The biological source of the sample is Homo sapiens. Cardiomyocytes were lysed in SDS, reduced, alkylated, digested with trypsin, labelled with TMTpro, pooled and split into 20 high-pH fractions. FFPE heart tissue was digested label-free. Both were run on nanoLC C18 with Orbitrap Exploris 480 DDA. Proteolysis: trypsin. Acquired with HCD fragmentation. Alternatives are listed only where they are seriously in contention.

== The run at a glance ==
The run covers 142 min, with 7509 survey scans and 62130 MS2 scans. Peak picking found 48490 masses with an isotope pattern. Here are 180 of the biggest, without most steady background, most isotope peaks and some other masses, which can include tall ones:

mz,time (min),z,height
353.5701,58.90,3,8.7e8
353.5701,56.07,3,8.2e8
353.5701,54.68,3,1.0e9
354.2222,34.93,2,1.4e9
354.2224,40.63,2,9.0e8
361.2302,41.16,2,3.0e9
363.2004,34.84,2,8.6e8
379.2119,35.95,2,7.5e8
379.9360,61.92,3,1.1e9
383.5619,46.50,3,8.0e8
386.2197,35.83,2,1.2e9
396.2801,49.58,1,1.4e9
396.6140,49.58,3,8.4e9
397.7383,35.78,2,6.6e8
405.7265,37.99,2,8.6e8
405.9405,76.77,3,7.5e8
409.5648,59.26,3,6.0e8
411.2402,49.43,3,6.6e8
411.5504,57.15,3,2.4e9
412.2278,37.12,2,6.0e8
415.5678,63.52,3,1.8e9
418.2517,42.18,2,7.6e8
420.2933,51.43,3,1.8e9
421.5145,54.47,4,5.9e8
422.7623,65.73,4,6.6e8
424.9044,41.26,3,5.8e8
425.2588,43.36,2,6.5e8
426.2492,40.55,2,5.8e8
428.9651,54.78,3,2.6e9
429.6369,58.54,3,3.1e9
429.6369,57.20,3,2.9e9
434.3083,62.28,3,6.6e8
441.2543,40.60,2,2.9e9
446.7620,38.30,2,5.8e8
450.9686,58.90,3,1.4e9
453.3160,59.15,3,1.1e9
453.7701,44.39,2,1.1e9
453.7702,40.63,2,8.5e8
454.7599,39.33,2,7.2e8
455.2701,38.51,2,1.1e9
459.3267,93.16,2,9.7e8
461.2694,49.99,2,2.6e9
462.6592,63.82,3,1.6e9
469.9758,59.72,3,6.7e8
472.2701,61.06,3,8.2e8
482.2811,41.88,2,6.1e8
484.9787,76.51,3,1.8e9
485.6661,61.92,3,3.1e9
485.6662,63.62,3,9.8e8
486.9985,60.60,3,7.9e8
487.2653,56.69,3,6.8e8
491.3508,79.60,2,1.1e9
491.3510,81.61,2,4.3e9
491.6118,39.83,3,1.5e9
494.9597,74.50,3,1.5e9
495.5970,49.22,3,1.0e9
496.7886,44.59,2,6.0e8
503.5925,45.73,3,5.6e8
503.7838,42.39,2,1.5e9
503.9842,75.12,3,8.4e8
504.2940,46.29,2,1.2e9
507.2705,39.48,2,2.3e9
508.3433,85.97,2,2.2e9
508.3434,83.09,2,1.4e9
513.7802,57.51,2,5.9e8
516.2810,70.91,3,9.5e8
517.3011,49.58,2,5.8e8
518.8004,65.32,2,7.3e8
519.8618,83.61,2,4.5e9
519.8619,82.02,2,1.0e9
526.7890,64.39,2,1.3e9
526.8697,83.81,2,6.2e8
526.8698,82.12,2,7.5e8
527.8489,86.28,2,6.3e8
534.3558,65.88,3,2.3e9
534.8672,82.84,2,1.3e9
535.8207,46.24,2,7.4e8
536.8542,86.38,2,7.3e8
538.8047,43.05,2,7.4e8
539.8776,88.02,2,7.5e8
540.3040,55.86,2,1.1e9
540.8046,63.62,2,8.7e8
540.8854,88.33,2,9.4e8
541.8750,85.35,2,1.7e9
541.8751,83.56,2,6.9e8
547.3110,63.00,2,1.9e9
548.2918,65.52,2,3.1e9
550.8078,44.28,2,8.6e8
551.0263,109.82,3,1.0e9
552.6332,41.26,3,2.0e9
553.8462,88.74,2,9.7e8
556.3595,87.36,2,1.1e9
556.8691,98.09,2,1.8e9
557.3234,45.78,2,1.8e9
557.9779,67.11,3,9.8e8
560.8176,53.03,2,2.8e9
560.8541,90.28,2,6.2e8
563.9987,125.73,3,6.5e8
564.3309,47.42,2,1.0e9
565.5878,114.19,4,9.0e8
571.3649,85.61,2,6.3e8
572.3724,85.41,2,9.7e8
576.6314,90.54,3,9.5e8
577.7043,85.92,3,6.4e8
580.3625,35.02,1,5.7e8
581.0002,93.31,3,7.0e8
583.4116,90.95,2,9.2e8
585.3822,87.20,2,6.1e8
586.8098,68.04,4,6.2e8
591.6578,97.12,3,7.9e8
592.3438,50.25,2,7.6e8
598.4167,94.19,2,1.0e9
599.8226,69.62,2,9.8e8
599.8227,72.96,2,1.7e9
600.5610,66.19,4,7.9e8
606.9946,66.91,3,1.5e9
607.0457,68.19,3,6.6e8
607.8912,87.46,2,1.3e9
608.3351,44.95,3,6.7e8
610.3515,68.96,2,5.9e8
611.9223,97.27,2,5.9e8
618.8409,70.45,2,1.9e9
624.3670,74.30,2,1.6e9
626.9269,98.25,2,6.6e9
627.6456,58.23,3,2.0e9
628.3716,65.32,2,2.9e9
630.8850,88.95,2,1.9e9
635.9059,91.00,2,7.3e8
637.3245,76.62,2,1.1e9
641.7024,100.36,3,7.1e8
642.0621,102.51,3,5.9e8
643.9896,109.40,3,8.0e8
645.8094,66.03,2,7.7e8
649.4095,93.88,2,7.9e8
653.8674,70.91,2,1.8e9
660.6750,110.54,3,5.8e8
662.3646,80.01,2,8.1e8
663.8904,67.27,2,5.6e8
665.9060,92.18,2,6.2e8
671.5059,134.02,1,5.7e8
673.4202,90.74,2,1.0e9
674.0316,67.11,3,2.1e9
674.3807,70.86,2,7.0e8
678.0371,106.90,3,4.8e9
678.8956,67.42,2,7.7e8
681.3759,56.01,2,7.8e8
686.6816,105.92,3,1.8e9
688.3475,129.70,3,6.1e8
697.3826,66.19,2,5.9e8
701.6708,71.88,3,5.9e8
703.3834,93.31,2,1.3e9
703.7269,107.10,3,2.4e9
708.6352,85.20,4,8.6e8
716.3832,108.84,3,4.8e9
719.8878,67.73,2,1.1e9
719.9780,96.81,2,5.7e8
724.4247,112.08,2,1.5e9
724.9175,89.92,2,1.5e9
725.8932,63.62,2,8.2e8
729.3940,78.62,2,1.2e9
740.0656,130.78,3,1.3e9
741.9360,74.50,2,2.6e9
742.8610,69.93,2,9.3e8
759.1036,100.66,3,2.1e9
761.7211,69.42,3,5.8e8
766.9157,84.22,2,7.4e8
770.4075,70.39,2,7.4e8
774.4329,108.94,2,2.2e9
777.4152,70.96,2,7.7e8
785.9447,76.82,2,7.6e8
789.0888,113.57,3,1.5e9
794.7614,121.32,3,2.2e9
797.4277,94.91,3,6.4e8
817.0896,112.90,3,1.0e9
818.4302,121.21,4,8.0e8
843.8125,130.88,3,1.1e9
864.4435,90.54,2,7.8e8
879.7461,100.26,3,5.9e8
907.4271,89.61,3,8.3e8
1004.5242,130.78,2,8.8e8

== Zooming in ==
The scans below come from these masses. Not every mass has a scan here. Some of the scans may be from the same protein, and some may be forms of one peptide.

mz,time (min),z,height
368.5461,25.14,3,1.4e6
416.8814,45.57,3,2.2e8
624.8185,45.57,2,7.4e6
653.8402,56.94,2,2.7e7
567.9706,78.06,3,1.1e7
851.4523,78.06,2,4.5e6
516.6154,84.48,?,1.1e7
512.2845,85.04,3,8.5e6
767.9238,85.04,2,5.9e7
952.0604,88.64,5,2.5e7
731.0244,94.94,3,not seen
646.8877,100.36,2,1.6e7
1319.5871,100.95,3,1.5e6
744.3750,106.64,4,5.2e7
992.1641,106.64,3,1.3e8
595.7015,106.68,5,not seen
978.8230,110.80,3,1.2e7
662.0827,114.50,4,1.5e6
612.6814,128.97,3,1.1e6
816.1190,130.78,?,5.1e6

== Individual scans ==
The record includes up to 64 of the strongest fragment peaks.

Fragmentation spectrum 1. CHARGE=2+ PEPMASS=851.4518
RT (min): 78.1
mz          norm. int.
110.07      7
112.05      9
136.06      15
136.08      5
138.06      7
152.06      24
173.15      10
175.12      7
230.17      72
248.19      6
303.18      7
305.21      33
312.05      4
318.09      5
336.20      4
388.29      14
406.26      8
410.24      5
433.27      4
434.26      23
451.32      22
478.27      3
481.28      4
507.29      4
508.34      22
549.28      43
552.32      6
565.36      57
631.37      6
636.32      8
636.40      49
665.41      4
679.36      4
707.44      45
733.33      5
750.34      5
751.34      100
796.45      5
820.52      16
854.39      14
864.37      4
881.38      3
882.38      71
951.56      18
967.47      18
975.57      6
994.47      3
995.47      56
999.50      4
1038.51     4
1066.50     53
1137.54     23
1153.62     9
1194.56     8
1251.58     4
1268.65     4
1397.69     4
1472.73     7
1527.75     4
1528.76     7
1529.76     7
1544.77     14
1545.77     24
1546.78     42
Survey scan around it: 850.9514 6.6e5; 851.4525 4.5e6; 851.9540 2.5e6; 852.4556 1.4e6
Explained peaks: 451.32 (y1 +K[+304.2071]), 508.34 (y2 +G), 565.36 (y3 +G), 636.40 (y4 +A), 707.44 (y5 +A), 820.52 (y6 +L), 951.56 (y7 +M), 1153.62 (y9 +SD), 1268.65 (y10 +D), 434.26 (b1 +[+304.2071]-E), 549.28 (b2 +D), 636.32 (b3 +S), 751.34 (b4 +D), 882.38 (b5 +M), 995.47 (b6 +L), 1066.50 (b7 +A), 1137.54 (b8 +A), 1194.56 (b9 +G), 1251.58 (b10 +G), 733.33 (b4-H2O), 864.37 (b5-H2O), 406.26 (a1), 854.39 (a5), 967.47 (a6), 1038.51 (a7), 318.09 (int(DSD)), 305.21 (cleaved tag)
Candidate: [+304.2071]-EDSDMLAAGGK[+304.2071], probability 0.99
Source protein: Reticulon-4 (RTN4, Q9NQC3)

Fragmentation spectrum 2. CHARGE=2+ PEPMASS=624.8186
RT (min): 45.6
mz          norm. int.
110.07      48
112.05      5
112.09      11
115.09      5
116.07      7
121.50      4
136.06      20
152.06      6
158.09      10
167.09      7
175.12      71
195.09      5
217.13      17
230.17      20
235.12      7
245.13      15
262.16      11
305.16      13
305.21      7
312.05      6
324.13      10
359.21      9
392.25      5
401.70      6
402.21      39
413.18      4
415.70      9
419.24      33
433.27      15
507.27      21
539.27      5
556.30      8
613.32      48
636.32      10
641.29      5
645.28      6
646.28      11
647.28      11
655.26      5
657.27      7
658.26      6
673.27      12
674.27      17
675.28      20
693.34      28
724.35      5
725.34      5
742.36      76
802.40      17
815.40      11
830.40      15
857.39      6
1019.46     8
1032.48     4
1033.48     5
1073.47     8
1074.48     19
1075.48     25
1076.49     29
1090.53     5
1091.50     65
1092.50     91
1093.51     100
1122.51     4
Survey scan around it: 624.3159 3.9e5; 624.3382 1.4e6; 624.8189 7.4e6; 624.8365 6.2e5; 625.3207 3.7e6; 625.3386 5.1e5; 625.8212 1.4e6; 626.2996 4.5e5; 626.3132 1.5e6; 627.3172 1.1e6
Explained peaks: 175.12 (y1 +R), 419.24 (y3 +PF), 556.30 (y4 +H), 613.32 (y5 +G), 742.36 (y6 +E), 857.39 (y7 +D), 392.25 (b1 +[+304.2071]-S), 507.27 (b2 +D), 636.32 (b3 +E), 693.34 (b4 +G), 830.40 (b5 +H), 415.70 (b5²⁺), 158.09 (y1-NH3), 305.16 (y2-NH3), 402.21 (y3-NH3), 539.27 (y4-NH3), 724.35 (y6-H2O), 725.34 (y6-NH3), 802.40 (a5), 324.13 (int(EGH)), 110.07 (immonium H), 112.09 (immonium R-NH3), 305.21 (cleaved tag)
Candidate: [+304.2071]-SDEGHPFR, probability 0.99
Source protein: Reticulon-4 (RTN4, Q9NQC3)

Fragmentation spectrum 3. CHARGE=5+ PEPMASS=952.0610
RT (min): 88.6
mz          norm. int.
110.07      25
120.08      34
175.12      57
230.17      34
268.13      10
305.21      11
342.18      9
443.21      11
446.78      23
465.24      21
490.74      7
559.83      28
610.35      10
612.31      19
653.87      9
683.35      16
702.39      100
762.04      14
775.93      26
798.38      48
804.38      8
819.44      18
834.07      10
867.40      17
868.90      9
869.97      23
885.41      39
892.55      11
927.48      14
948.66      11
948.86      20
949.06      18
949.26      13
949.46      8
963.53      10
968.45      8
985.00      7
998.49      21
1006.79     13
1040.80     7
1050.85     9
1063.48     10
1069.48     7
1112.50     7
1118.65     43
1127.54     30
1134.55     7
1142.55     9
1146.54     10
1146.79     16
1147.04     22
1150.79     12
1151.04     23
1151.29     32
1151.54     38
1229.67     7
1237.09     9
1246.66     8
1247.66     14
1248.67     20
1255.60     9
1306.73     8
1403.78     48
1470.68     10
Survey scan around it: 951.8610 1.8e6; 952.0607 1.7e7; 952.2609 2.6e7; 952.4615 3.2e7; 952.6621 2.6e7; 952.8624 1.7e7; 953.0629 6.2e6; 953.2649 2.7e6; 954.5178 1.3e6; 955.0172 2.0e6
Explained peaks: 175.12 (y1 +R), 892.55 (y5), 446.78 (y5²⁺), 1118.65 (y7 +PE), 559.83 (y7²⁺), 610.35 (y8²⁺ +T), 1306.73 (y9 +S), 653.87 (y9²⁺), 1403.78 (y10 +P), 702.39 (y10²⁺), 775.93 (y11²⁺ +F), 819.44 (y12²⁺ +S), 869.97 (y13²⁺ +T), 927.48 (y14²⁺ +D), 985.00 (y15²⁺ +D), 1237.09 (y20²⁺), 465.24 (b1 +[+304.2071]-C[+57.0215]), 612.31 (b2 +F), 683.35 (b3 +A), 798.38 (b4 +D), 885.41 (b5 +S), 998.49 (b6 +L), 1127.54 (b7 +E), 1255.60 (b8 +Q), 1470.68 (b10 +TN), 804.38 (b11²⁺ +H), 868.90 (b12²⁺ +E), 762.04 (b14³⁺ +K[+304.2071]D), 834.07 (b16³⁺ +SE), 968.45 (b20³⁺), 1006.79 (b21³⁺ +D), 1069.48 (b23³⁺ +TS), 867.40 (b5-H2O), 948.66 (prec-NH3⁵⁺), 110.07 (immonium H), 120.08 (immonium F), 305.21 (cleaved tag), 948.86 (prec-NH3⁵⁺ 13C), 949.06 (prec-NH3⁵⁺ 13C2), 949.26 (prec-NH3⁵⁺ 13C3)
Candidate: [+304.2071]-C[+57.0215]FADSLEQTNHEK[+304.2071]DSESSNDDTSFPSTPEGIK[+304.2071]DR, probability 0.99
Source protein: Reticulon-4 (RTN4, Q9NQC3)

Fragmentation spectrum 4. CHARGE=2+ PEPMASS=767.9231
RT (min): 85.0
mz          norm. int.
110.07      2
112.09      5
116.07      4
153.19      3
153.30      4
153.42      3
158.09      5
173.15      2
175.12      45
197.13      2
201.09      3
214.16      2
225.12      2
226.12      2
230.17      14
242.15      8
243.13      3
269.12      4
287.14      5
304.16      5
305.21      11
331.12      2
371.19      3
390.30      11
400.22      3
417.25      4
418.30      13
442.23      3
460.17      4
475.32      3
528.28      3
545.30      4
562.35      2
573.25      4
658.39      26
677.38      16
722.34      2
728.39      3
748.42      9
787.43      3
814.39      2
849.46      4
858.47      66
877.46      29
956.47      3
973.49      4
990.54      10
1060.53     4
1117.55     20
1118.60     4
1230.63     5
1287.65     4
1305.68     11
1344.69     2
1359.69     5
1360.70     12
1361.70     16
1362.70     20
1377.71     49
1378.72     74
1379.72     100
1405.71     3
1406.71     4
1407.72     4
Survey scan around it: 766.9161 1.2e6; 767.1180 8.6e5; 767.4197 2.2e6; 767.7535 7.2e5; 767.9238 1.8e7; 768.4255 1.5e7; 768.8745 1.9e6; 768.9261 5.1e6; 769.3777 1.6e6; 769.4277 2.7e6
Explained peaks: 175.12 (y1 +R), 304.16 (y2 +E), 417.25 (y3 +I), 545.30 (y4 +Q), 658.39 (y5 +L), 787.43 (y6 +E), 858.47 (y7 +A), 973.49 (y8 +D), 1060.53 (y9 +S), 1117.55 (y10 +G), 418.30 (b1 +[+304.2071]-L), 475.32 (b2 +G), 562.35 (b3 +S), 677.38 (b4 +D), 748.42 (b5 +A), 877.46 (b6 +E), 990.54 (b7 +L), 1118.60 (b8 +Q), 158.09 (y1-NH3), 287.14 (y2-NH3), 400.22 (y3-NH3), 528.28 (y4-NH3), 956.47 (y8-NH3), 390.30 (a1), 849.46 (a6), 201.09 (int(AE)), 214.16 (int(LQ-CO)), 225.12 (int(EL-H2O)), 242.15 (int(LQ)), 243.13 (int(EL)), 331.12 (int(GSDA)), 371.19 (int(ELQ)), 442.23 (int(AELQ)), 112.09 (immonium R-NH3), 305.21 (cleaved tag)
Candidate: [+304.2071]-LGSDAELQIER, probability 0.99
Source protein: Peptidyl-prolyl cis-trans isomerase FKBP9 (FKBP9, O95302)

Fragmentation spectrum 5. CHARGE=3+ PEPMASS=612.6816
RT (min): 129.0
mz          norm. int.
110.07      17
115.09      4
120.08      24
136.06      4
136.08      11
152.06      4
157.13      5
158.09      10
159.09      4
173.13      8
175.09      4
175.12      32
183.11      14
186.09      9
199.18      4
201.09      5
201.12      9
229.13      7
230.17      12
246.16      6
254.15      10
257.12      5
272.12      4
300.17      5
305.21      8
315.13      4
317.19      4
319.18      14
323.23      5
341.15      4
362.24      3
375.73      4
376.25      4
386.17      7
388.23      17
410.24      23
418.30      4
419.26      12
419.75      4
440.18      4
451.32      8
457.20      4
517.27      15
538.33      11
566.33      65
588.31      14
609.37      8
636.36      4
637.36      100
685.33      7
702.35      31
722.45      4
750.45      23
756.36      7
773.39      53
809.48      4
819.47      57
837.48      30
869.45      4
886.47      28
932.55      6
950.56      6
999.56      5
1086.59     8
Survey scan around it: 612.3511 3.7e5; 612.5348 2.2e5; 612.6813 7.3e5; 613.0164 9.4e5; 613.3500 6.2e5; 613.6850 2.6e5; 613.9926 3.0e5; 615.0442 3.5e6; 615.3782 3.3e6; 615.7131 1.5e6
Explained peaks: 175.12 (y1 +R), 246.16 (y2 +A), 317.19 (y3 +A), 388.23 (y4 +A), 517.27 (y5 +E), 588.31 (y6 +A), 702.35 (y7 +N), 773.39 (y8 +A), 886.47 (y9 +L), 999.56 (y10 +L), 1086.59 (y11 +S), 362.24 (b1 +[+304.2071]-G), 419.26 (b2 +G), 566.33 (b3 +F), 637.36 (b4 +A), 750.45 (b5 +L), 837.48 (b6 +S), 950.56 (b7 +L), 158.09 (y1-NH3), 229.13 (y2-NH3), 300.17 (y3-NH3), 685.33 (y7-NH3), 756.36 (y8-NH3), 869.45 (y9-NH3), 819.47 (b6-H2O), 932.55 (b7-H2O), 538.33 (a3), 609.37 (a4), 722.45 (a5), 809.48 (a6), 173.13 (int(LS-CO)), 183.11 (int(LS-H2O)), 186.09 (int(AN)), 201.09 (int(AE)), 201.12 (int(LS)), 257.12 (int(ANA)), 272.12 (int(AEA)), 315.13 (int(NAE)), 386.17 (int(ANAE)), 120.08 (immonium F), 305.21 (cleaved tag)
Candidate: [+304.2071]-GGFALSLLANAEAAAR, probability 0.99
Source protein: Junctophilin-2 (JPH2, Q9BR39)

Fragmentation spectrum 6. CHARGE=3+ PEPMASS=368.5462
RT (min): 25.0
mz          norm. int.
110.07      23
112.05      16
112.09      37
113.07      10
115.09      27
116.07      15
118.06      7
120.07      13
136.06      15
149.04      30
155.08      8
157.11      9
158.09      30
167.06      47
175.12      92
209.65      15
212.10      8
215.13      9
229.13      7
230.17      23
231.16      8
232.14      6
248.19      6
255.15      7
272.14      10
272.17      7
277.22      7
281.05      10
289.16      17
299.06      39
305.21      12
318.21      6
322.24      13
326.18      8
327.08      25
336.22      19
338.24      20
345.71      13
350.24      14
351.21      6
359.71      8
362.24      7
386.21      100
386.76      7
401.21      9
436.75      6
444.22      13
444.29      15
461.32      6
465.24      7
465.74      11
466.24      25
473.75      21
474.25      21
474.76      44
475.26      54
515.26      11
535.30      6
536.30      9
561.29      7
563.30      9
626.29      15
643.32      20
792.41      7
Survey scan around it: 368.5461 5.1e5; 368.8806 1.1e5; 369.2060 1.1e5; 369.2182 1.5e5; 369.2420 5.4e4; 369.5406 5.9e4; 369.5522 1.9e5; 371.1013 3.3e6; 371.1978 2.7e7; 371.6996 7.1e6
Explained peaks: 175.12 (y1 +R), 272.17 (y2 +P), 386.21 (y3 +N), 643.32 (y6 +AEG), 461.32 (b1 +[+304.2071]-R), 231.16 (b1²⁺), 359.71 (b4²⁺ +AEG), 157.11 (y1-H2O), 158.09 (y1-NH3), 255.15 (y2-NH3), 626.29 (y6-NH3), 112.09 (immonium R-NH3), 305.21 (cleaved tag)
Candidate: [+304.2071]-RAEGNPR, probability 0.75
Source protein: Kinase non-catalytic C-lobe domain-containing protein 1 (KNDC1, Q76NI1), if the peptide is right

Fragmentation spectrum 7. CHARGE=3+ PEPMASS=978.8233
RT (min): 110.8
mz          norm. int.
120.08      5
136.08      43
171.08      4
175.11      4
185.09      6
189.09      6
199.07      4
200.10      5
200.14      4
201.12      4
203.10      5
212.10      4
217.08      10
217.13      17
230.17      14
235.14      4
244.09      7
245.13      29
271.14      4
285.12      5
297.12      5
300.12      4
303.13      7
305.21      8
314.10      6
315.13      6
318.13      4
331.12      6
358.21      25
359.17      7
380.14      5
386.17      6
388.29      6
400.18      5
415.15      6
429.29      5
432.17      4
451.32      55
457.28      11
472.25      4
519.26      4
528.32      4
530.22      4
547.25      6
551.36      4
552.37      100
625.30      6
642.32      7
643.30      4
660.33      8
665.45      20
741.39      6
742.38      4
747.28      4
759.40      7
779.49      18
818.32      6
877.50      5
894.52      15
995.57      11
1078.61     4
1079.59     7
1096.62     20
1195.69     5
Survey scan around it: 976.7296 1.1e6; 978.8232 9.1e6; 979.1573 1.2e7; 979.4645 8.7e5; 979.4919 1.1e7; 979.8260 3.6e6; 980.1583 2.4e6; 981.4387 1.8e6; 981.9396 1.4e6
Explained peaks: 451.32 (y1 +K[+304.2071]), 552.37 (y2 +T), 665.45 (y3 +L), 779.49 (y4 +N), 894.52 (y5 +D), 995.57 (y6 +T), 1096.62 (y7 +T), 1195.69 (y8 +V), 189.09 (b2 +TS), 303.13 (b3 +N), 400.18 (b4 +P), 547.25 (b5 +F), 660.33 (b6 +L), 759.40 (b7 +V), 877.50 (y5-NH3), 1078.61 (y7-H2O), 1079.59 (y7-NH3), 171.08 (b2-H2O), 285.12 (b3-H2O), 530.22 (b5-NH3), 642.32 (b6-H2O), 643.30 (b6-NH3), 741.39 (b7-H2O), 742.38 (b7-NH3), 519.26 (a5), 175.11 (int(TT-CO)), 185.09 (int(TT-H2O)), 199.07 (int(SE-H2O)), 200.10 (int(AQ)), 201.12 (int(VT)), 203.10 (int(TT)), 212.10 (int(NP)), 217.08 (int(SE)), 217.13 (int(PF-CO)), 244.09 (int(QD)), 245.13 (int(PF)), 271.14 (int(AAQ)), 300.12 (int(SET-H2O)), 315.13 (int(AQD)), 318.13 (int(SET)), 331.12 (int(QDS)), 358.21 (int(PFL)), 359.17 (int(NPF)), 380.14 (int(TDY)), 386.17 (int(AAQD)), 432.17 (int(TTDN)), 457.28 (int(PFLV)), 472.25 (int(NPFL)), 528.32 (int(PFLVA)), 120.08 (immonium F), 136.08 (immonium Y), 305.21 (cleaved tag)
Candidate: TSNPFLVAAQDSETDYVTTDNLTK[+304.2071], probability 0.99
Source protein: Reticulon-4 (RTN4, Q9NQC3)

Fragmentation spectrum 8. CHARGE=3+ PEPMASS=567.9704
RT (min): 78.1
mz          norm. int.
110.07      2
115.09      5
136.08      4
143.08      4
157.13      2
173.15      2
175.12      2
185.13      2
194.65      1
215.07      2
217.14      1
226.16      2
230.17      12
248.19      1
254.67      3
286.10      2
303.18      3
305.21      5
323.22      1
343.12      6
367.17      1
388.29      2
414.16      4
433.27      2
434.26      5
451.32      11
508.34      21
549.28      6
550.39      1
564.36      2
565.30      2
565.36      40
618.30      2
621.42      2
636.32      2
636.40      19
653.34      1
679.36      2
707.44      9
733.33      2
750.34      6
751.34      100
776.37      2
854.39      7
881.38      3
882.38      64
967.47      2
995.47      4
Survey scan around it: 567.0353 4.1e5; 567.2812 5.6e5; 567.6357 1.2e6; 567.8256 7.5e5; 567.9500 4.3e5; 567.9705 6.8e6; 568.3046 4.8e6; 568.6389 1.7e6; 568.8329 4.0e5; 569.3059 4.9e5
Same neutral mass as scan 1, in a different charge state and at about the same time. Recurring here: that scan's b4, b5, b6, y1, y2, y3, y4 and y5.
Explained peaks: 451.32 (y1 +K[+304.2071]), 226.16 (y1²⁺), 508.34 (y2 +G), 254.67 (y2²⁺), 565.36 (y3 +G), 636.40 (y4 +A), 707.44 (y5 +A), 434.26 (b1 +[+304.2071]-E), 549.28 (b2 +D), 636.32 (b3 +S), 751.34 (b4 +D), 882.38 (b5 +M), 995.47 (b6 +L), 618.30 (b3-H2O), 733.33 (b4-H2O), 854.39 (a5), 967.47 (a6), 115.09 (int(AA-CO)), 143.08 (int(AA)), 157.13 (int(LA-CO)), 185.13 (int(LA)), 305.21 (cleaved tag)
Candidate: [+304.2071]-EDSDMLAAGGK[+304.2071], probability 0.99
Source protein: Reticulon-4 (RTN4, Q9NQC3)

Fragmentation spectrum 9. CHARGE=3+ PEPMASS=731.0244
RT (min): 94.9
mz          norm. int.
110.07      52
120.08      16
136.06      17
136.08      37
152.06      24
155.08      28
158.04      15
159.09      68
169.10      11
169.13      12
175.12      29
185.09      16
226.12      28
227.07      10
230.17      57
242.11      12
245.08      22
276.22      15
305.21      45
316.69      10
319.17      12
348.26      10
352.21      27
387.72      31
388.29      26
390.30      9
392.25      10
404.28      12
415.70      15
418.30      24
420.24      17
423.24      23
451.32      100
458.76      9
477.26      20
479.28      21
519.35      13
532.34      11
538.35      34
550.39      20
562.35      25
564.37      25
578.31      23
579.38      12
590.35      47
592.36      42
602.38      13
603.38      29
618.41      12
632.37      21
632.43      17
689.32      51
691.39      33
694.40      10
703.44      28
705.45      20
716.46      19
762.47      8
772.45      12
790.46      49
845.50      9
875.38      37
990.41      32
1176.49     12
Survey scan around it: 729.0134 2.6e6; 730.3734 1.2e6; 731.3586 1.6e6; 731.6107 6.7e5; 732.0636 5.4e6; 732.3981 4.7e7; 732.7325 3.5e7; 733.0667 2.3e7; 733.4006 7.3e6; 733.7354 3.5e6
Explained peaks: 175.12 (y1 +R), 319.17 (y3 +GS), 689.32 (y7), 875.38 (y9 +GE), 990.41 (y10 +N[+0.9840]), 1176.49 (y11 +W), 420.24 (b1 +[+304.2071]-D), 477.26 (b2 +G), 590.35 (b3 +L), 703.44 (b4 +L), 790.46 (b5 +S), 772.45 (b5-H2O), 392.25 (a1), 562.35 (a3), 762.47 (a5), 226.12 (int(PGA)), 242.11 (int(SPG)), 159.09 (immonium W), 305.21 (cleaved tag)
Candidate: [+304.2071]-DGLLSPGAWN[+0.9840]GEPSGEGSR, probability 0.90
Source protein: Junctophilin-2 (JPH2, Q9BR39)

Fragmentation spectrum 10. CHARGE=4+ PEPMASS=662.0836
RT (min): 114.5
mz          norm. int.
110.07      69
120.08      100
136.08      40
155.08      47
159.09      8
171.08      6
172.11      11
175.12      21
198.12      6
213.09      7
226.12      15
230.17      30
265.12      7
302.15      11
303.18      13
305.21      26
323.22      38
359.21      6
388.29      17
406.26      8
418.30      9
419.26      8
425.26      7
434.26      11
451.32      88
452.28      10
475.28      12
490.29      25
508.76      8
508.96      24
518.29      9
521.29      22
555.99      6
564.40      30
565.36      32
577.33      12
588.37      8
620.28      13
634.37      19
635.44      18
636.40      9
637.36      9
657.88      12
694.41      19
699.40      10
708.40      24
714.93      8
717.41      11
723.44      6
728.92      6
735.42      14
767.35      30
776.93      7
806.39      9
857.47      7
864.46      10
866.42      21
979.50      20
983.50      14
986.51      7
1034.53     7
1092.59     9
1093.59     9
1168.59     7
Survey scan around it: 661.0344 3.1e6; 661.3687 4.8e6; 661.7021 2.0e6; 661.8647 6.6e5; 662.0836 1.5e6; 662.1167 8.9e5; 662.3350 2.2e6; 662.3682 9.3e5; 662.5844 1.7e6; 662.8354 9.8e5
Explained peaks: 451.32 (y1 +K[+304.2071]), 565.36 (y2 +N), 694.41 (y3 +E), 857.47 (y4 +Y), 986.51 (y5 +E), 434.26 (b1 +[+304.2071]-E), 521.29 (b2 +S), 634.37 (b3 +L), 735.42 (b4 +T), 864.46 (b5 +E), 717.41 (b4-H2O), 1034.53 (b7-H2O), 406.26 (a1), 120.08 (immonium F), 136.08 (immonium Y), 305.21 (cleaved tag)
Candidate: [+304.2071]-ESLTETSFESMIEYENK[+304.2071], probability 0.99
Source protein: Reticulon-4 (RTN4, Q9NQC3)

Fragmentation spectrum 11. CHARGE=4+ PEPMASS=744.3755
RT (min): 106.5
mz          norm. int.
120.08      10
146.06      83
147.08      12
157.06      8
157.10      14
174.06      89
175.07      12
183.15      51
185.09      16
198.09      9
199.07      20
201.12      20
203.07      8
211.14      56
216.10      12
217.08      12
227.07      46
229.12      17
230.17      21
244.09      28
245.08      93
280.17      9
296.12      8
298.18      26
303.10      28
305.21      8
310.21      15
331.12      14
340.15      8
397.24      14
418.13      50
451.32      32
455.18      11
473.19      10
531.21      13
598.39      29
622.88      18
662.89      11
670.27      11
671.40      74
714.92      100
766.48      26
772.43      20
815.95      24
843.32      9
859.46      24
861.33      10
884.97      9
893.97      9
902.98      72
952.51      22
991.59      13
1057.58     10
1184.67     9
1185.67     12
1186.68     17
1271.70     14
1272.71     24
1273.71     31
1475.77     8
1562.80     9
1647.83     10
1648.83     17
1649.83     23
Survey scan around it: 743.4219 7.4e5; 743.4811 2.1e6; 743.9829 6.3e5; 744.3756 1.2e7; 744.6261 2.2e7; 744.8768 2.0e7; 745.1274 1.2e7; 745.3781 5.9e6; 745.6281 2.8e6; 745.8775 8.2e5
Explained peaks: 451.32 (y1 +K[+304.2071]), 598.39 (y2 +F), 766.48 (y4 +PA), 991.59 (y6 +PQ), 622.88 (y8²⁺ +PR), 671.40 (y9²⁺ +P), 714.92 (y10²⁺ +S), 772.43 (y11²⁺ +D), 815.95 (y12²⁺ +S), 859.46 (y13²⁺ +S), 902.98 (y14²⁺ +S), 952.51 (y15²⁺ +V), 1057.58 (y17²⁺ +PL), 174.06 (b1 +[+42.0106]-M), 303.10 (b2 +E), 418.13 (b3 +D), 531.21 (b4 +L), 861.33 (b7 +DQS), 662.89 (y9-NH3²⁺), 893.97 (y14-H2O²⁺), 843.32 (b7-H2O), 146.06 (a1), 147.08 (int(SS-CO)), 157.06 (int(SS-H2O)), 157.10 (int(SP-CO)), 175.07 (int(SS)), 183.15 (int(PL-CO)), 185.09 (int(SP)), 198.09 (int(QS-H2O)), 201.12 (int(DL-CO)), 203.07 (int(SD)), 211.14 (int(PL)), 216.10 (int(QS)), 217.08 (int(ED-CO)), 227.07 (int(ED-H2O)), 229.12 (int(DL)), 244.09 (int(DQ)), 245.08 (int(ED)), 280.17 (int(SPL-H2O)), 298.18 (int(SPL)), 310.21 (int(PLV)), 331.12 (int(DQS)), 397.24 (int(SPLV)), 473.19 (int(EDLD)), 120.08 (immonium F), 305.21 (cleaved tag)
Candidate: [+42.0106]-MEDLDQSPLVSSSDSPPRPQPAFK[+304.2071], probability 0.99
Source protein: Reticulon-4 (RTN4, Q9NQC3)

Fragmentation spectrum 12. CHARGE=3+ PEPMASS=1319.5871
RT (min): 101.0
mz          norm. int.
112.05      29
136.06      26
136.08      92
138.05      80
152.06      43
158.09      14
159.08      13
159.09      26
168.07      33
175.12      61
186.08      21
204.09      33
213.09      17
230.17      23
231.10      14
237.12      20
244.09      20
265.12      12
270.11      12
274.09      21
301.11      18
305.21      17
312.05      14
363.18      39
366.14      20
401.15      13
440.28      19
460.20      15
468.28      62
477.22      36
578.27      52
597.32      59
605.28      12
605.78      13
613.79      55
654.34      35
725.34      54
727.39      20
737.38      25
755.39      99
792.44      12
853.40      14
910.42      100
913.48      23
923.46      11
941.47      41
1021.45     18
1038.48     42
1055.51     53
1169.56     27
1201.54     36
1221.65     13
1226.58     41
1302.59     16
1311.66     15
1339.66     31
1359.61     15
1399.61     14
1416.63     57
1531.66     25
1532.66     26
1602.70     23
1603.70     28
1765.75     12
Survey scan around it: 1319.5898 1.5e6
Explained peaks: 175.12 (y1 +R), 363.18 (y3 +GM), 477.22 (y4 +N), 578.27 (y5 +T), 725.34 (y6 +F), 853.40 (y7 +Q), 910.42 (y8 +G), 1038.48 (y9 +Q), 1201.54 (y10 +Y), 1302.59 (y11 +T), 1359.61 (y12 +G), 1416.63 (y13 +G), 1531.66 (y14 +D), 1602.70 (y15 +A), 1765.75 (y16 +Y), 468.28 (b1 +[+304.2071]-Y), 597.32 (b2 +E), 654.34 (b3 +G), 755.39 (b4 +T), 941.47 (b5 +W), 1055.51 (b6 +N), 1169.56 (b7 +N), 1226.58 (b8 +G), 1339.66 (b9 +L), 158.09 (y1-NH3), 460.20 (y4-NH3), 1021.45 (y9-NH3), 1399.61 (y13-NH3), 737.38 (b4-H2O), 923.46 (b5-H2O), 440.28 (a1), 727.39 (a4), 913.48 (a5), 1311.66 (a9), 159.08 (int(GT)), 213.09 (int(TE-H2O)), 231.10 (int(TE)), 237.12 (int(TY-CO)), 244.09 (int(QD)), 265.12 (int(TY)), 301.11 (int(QDG)), 136.08 (immonium Y), 159.09 (immonium W), 305.21 (cleaved tag), 1532.66 (y14 13C), 1603.70 (y15 13C)
Candidate: [+304.2071]-YEGTWNNGLQDGYGTETYADGGTYQGQFTNGMR via the M+1 peak, probability 0.99
Source protein: Junctophilin-2 (JPH2, Q9BR39)

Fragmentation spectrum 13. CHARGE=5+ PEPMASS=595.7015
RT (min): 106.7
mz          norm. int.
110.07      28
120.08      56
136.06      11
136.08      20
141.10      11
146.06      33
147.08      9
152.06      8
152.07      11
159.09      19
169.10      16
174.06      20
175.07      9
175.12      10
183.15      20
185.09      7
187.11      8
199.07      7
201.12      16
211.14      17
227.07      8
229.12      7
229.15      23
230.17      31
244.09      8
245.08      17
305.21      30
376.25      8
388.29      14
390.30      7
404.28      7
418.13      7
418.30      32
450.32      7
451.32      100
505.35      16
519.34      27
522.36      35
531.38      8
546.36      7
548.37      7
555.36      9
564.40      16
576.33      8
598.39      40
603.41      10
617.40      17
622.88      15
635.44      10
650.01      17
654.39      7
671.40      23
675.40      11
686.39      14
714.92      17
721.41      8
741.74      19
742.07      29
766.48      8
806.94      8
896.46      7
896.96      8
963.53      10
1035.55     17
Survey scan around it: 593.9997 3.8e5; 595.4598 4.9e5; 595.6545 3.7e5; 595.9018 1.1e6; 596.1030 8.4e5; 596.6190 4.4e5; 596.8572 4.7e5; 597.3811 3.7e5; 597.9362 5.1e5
Same neutral mass as scan 11, at another charge and at about the same time. Recurring here: that scan's b1, b3, y1, y2, y4, y8²⁺, y9²⁺ and y10²⁺.
Explained peaks: 451.32 (y1 +K[+304.2071]), 598.39 (y2 +F), 766.48 (y4 +PA), 622.88 (y8²⁺), 671.40 (y9²⁺ +P), 714.92 (y10²⁺ +S), 174.06 (b1 +[+42.0106]-M), 418.13 (b3 +ED), 806.94 (y12-H2O²⁺), 146.06 (a1), 576.33 (int(PPRPQ)), 120.08 (immonium F), 305.21 (cleaved tag)
Candidate: [+42.0106]-MEDLDQSPLVSSSDSPPRPQPAFK[+304.2071], probability 0.90
Source protein: Reticulon-4 (RTN4, Q9NQC3)

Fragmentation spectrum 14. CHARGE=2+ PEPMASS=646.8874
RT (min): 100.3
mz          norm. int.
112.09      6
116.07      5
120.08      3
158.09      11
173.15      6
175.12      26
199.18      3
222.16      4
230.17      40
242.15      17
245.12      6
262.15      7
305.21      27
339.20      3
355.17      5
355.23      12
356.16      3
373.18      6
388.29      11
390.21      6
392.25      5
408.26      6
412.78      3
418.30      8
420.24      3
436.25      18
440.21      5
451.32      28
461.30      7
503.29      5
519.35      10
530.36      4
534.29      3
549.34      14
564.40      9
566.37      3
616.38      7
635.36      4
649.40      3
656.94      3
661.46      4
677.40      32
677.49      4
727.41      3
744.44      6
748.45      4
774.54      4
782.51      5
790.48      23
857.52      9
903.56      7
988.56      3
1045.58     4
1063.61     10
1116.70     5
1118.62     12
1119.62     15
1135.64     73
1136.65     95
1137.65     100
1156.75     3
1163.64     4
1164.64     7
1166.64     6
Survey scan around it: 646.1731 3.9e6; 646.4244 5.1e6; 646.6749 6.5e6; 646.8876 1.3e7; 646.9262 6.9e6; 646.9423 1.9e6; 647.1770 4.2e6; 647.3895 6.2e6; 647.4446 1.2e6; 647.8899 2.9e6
Explained peaks: 175.12 (y1 +R), 262.15 (y2 +S), 390.21 (y3 +Q), 503.29 (y4 +I), 616.38 (y5 +L), 744.44 (y6 +Q), 857.52 (y7 +L), 436.25 (b1 +[+304.2071]-M), 549.34 (b2 +L), 677.40 (b3 +Q), 790.48 (b4 +L), 903.56 (b5 +I), 158.09 (y1-NH3), 245.12 (y2-NH3), 373.18 (y3-NH3), 727.41 (y6-NH3), 408.26 (a1), 649.40 (a3), 355.23 (int(LQL)), 112.09 (immonium R-NH3), 305.21 (cleaved tag)
Candidate: [+304.2071]-MLQLIQSR, probability 0.99
Source protein: Endoplasmic reticulum-Golgi intermediate compartment protein 2 (ERGIC2, Q96RQ1)

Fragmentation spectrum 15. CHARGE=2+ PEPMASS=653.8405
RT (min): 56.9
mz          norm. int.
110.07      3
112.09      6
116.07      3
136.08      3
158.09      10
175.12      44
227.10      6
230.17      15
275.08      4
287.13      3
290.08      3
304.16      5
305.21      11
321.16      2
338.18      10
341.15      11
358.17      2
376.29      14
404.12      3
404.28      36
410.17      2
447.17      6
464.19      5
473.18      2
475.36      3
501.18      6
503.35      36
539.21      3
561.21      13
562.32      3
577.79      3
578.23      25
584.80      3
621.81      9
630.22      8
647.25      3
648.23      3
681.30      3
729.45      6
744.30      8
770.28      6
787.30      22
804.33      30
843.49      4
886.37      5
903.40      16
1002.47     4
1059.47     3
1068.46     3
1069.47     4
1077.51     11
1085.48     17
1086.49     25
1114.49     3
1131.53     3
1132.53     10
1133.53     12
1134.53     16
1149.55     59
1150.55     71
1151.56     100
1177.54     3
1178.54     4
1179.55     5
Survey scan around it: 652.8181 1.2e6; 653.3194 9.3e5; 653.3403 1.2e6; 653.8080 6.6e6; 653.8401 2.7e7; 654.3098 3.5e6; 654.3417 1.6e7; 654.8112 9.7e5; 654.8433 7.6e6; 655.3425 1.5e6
Explained peaks: 175.12 (y1 +R), 304.16 (y2 +E), 464.19 (y3 +C[+57.0215]), 578.23 (y4 +N), 804.33 (y6 +PE), 903.40 (y7 +V), 404.28 (b1 +[+304.2071]-V), 503.35 (b2 +V), 729.45 (b4 +PE), 843.49 (b5 +N), 158.09 (y1-NH3), 287.13 (y2-NH3), 447.17 (y3-NH3), 561.21 (y4-NH3), 787.30 (y6-NH3), 886.37 (y7-NH3), 376.29 (a1), 475.36 (a2), 341.15 (int(PEN)), 404.12 (int(ENC[+57.0215])), 501.18 (int(PENC[+57.0215])), 630.22 (int(PENC[+57.0215]E)), 112.09 (immonium R-NH3), 305.21 (cleaved tag)
Candidate: [+304.2071]-VVPENC[+57.0215]ER, probability 0.99
Source protein: Peptidyl-prolyl cis-trans isomerase FKBP9 (FKBP9, O95302)

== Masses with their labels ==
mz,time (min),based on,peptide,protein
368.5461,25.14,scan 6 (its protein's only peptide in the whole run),[+304.2071]-RAEGNPR (uncertain),"KNDC1, if the peptide is right (rests on one peptide)"
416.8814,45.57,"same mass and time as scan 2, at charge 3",[+304.2071]-SDEGHPFR,RTN4
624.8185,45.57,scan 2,[+304.2071]-SDEGHPFR,RTN4
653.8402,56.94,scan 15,[+304.2071]-VVPENC[+57.0215]ER,FKBP9
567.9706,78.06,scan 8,[+304.2071]-EDSDMLAAGGK[+304.2071],RTN4
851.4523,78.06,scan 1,[+304.2071]-EDSDMLAAGGK[+304.2071],RTN4
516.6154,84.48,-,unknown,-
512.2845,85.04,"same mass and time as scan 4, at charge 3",[+304.2071]-LGSDAELQIER,FKBP9
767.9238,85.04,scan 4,[+304.2071]-LGSDAELQIER,FKBP9
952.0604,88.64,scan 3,[+304.2071]-C[+57.0215]FADSLEQTNHEK[+304.2071]DSESSNDDTSFPSTPEGIK[+304.2071]DR,RTN4
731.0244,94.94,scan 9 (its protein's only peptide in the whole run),[+304.2071]-DGLLSPGAWN[+0.9840]GEPSGEGSR,JPH2 (rests on one peptide)
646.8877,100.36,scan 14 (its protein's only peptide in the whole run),[+304.2071]-MLQLIQSR,ERGIC2 (rests on one peptide)
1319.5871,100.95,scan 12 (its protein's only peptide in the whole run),[+304.2071]-YEGTWNNGLQDGYGTETYADGGTYQGQFTNGMR via the M+1 peak,JPH2 (rests on one peptide)
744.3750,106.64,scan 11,[+42.0106]-MEDLDQSPLVSSSDSPPRPQPAFK[+304.2071],RTN4
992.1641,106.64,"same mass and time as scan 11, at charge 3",[+42.0106]-MEDLDQSPLVSSSDSPPRPQPAFK[+304.2071],RTN4
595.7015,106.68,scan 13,[+42.0106]-MEDLDQSPLVSSSDSPPRPQPAFK[+304.2071],RTN4
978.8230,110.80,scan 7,TSNPFLVAAQDSETDYVTTDNLTK[+304.2071],RTN4
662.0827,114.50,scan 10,[+304.2071]-ESLTETSFESMIEYENK[+304.2071],RTN4
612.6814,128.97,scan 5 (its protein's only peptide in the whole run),[+304.2071]-GGFALSLLANAEAAAR,JPH2 (rests on one peptide)
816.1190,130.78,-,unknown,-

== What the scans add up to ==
- Scans 1, 2, 3, 7, 8, 10, 11 and 13: 6 peptides of Reticulon-4 (RTN4, Q9NQC3). These scans cover residues 1-24, 401-411, 424-457, 514-537, 769-785 and 1067-1074 of its 1192 residues.
- Scans 4 and 15: 2 peptides of Peptidyl-prolyl cis-trans isomerase FKBP9 (FKBP9, O95302). These scans cover residues 30-40 and 266-273 of its 570 residues.
- Scans 5, 9 and 12: 3 peptides of Junctophilin-2 (JPH2, Q9BR39). These scans cover residues 106-138, 198-213 and 504-522 of its 696 residues.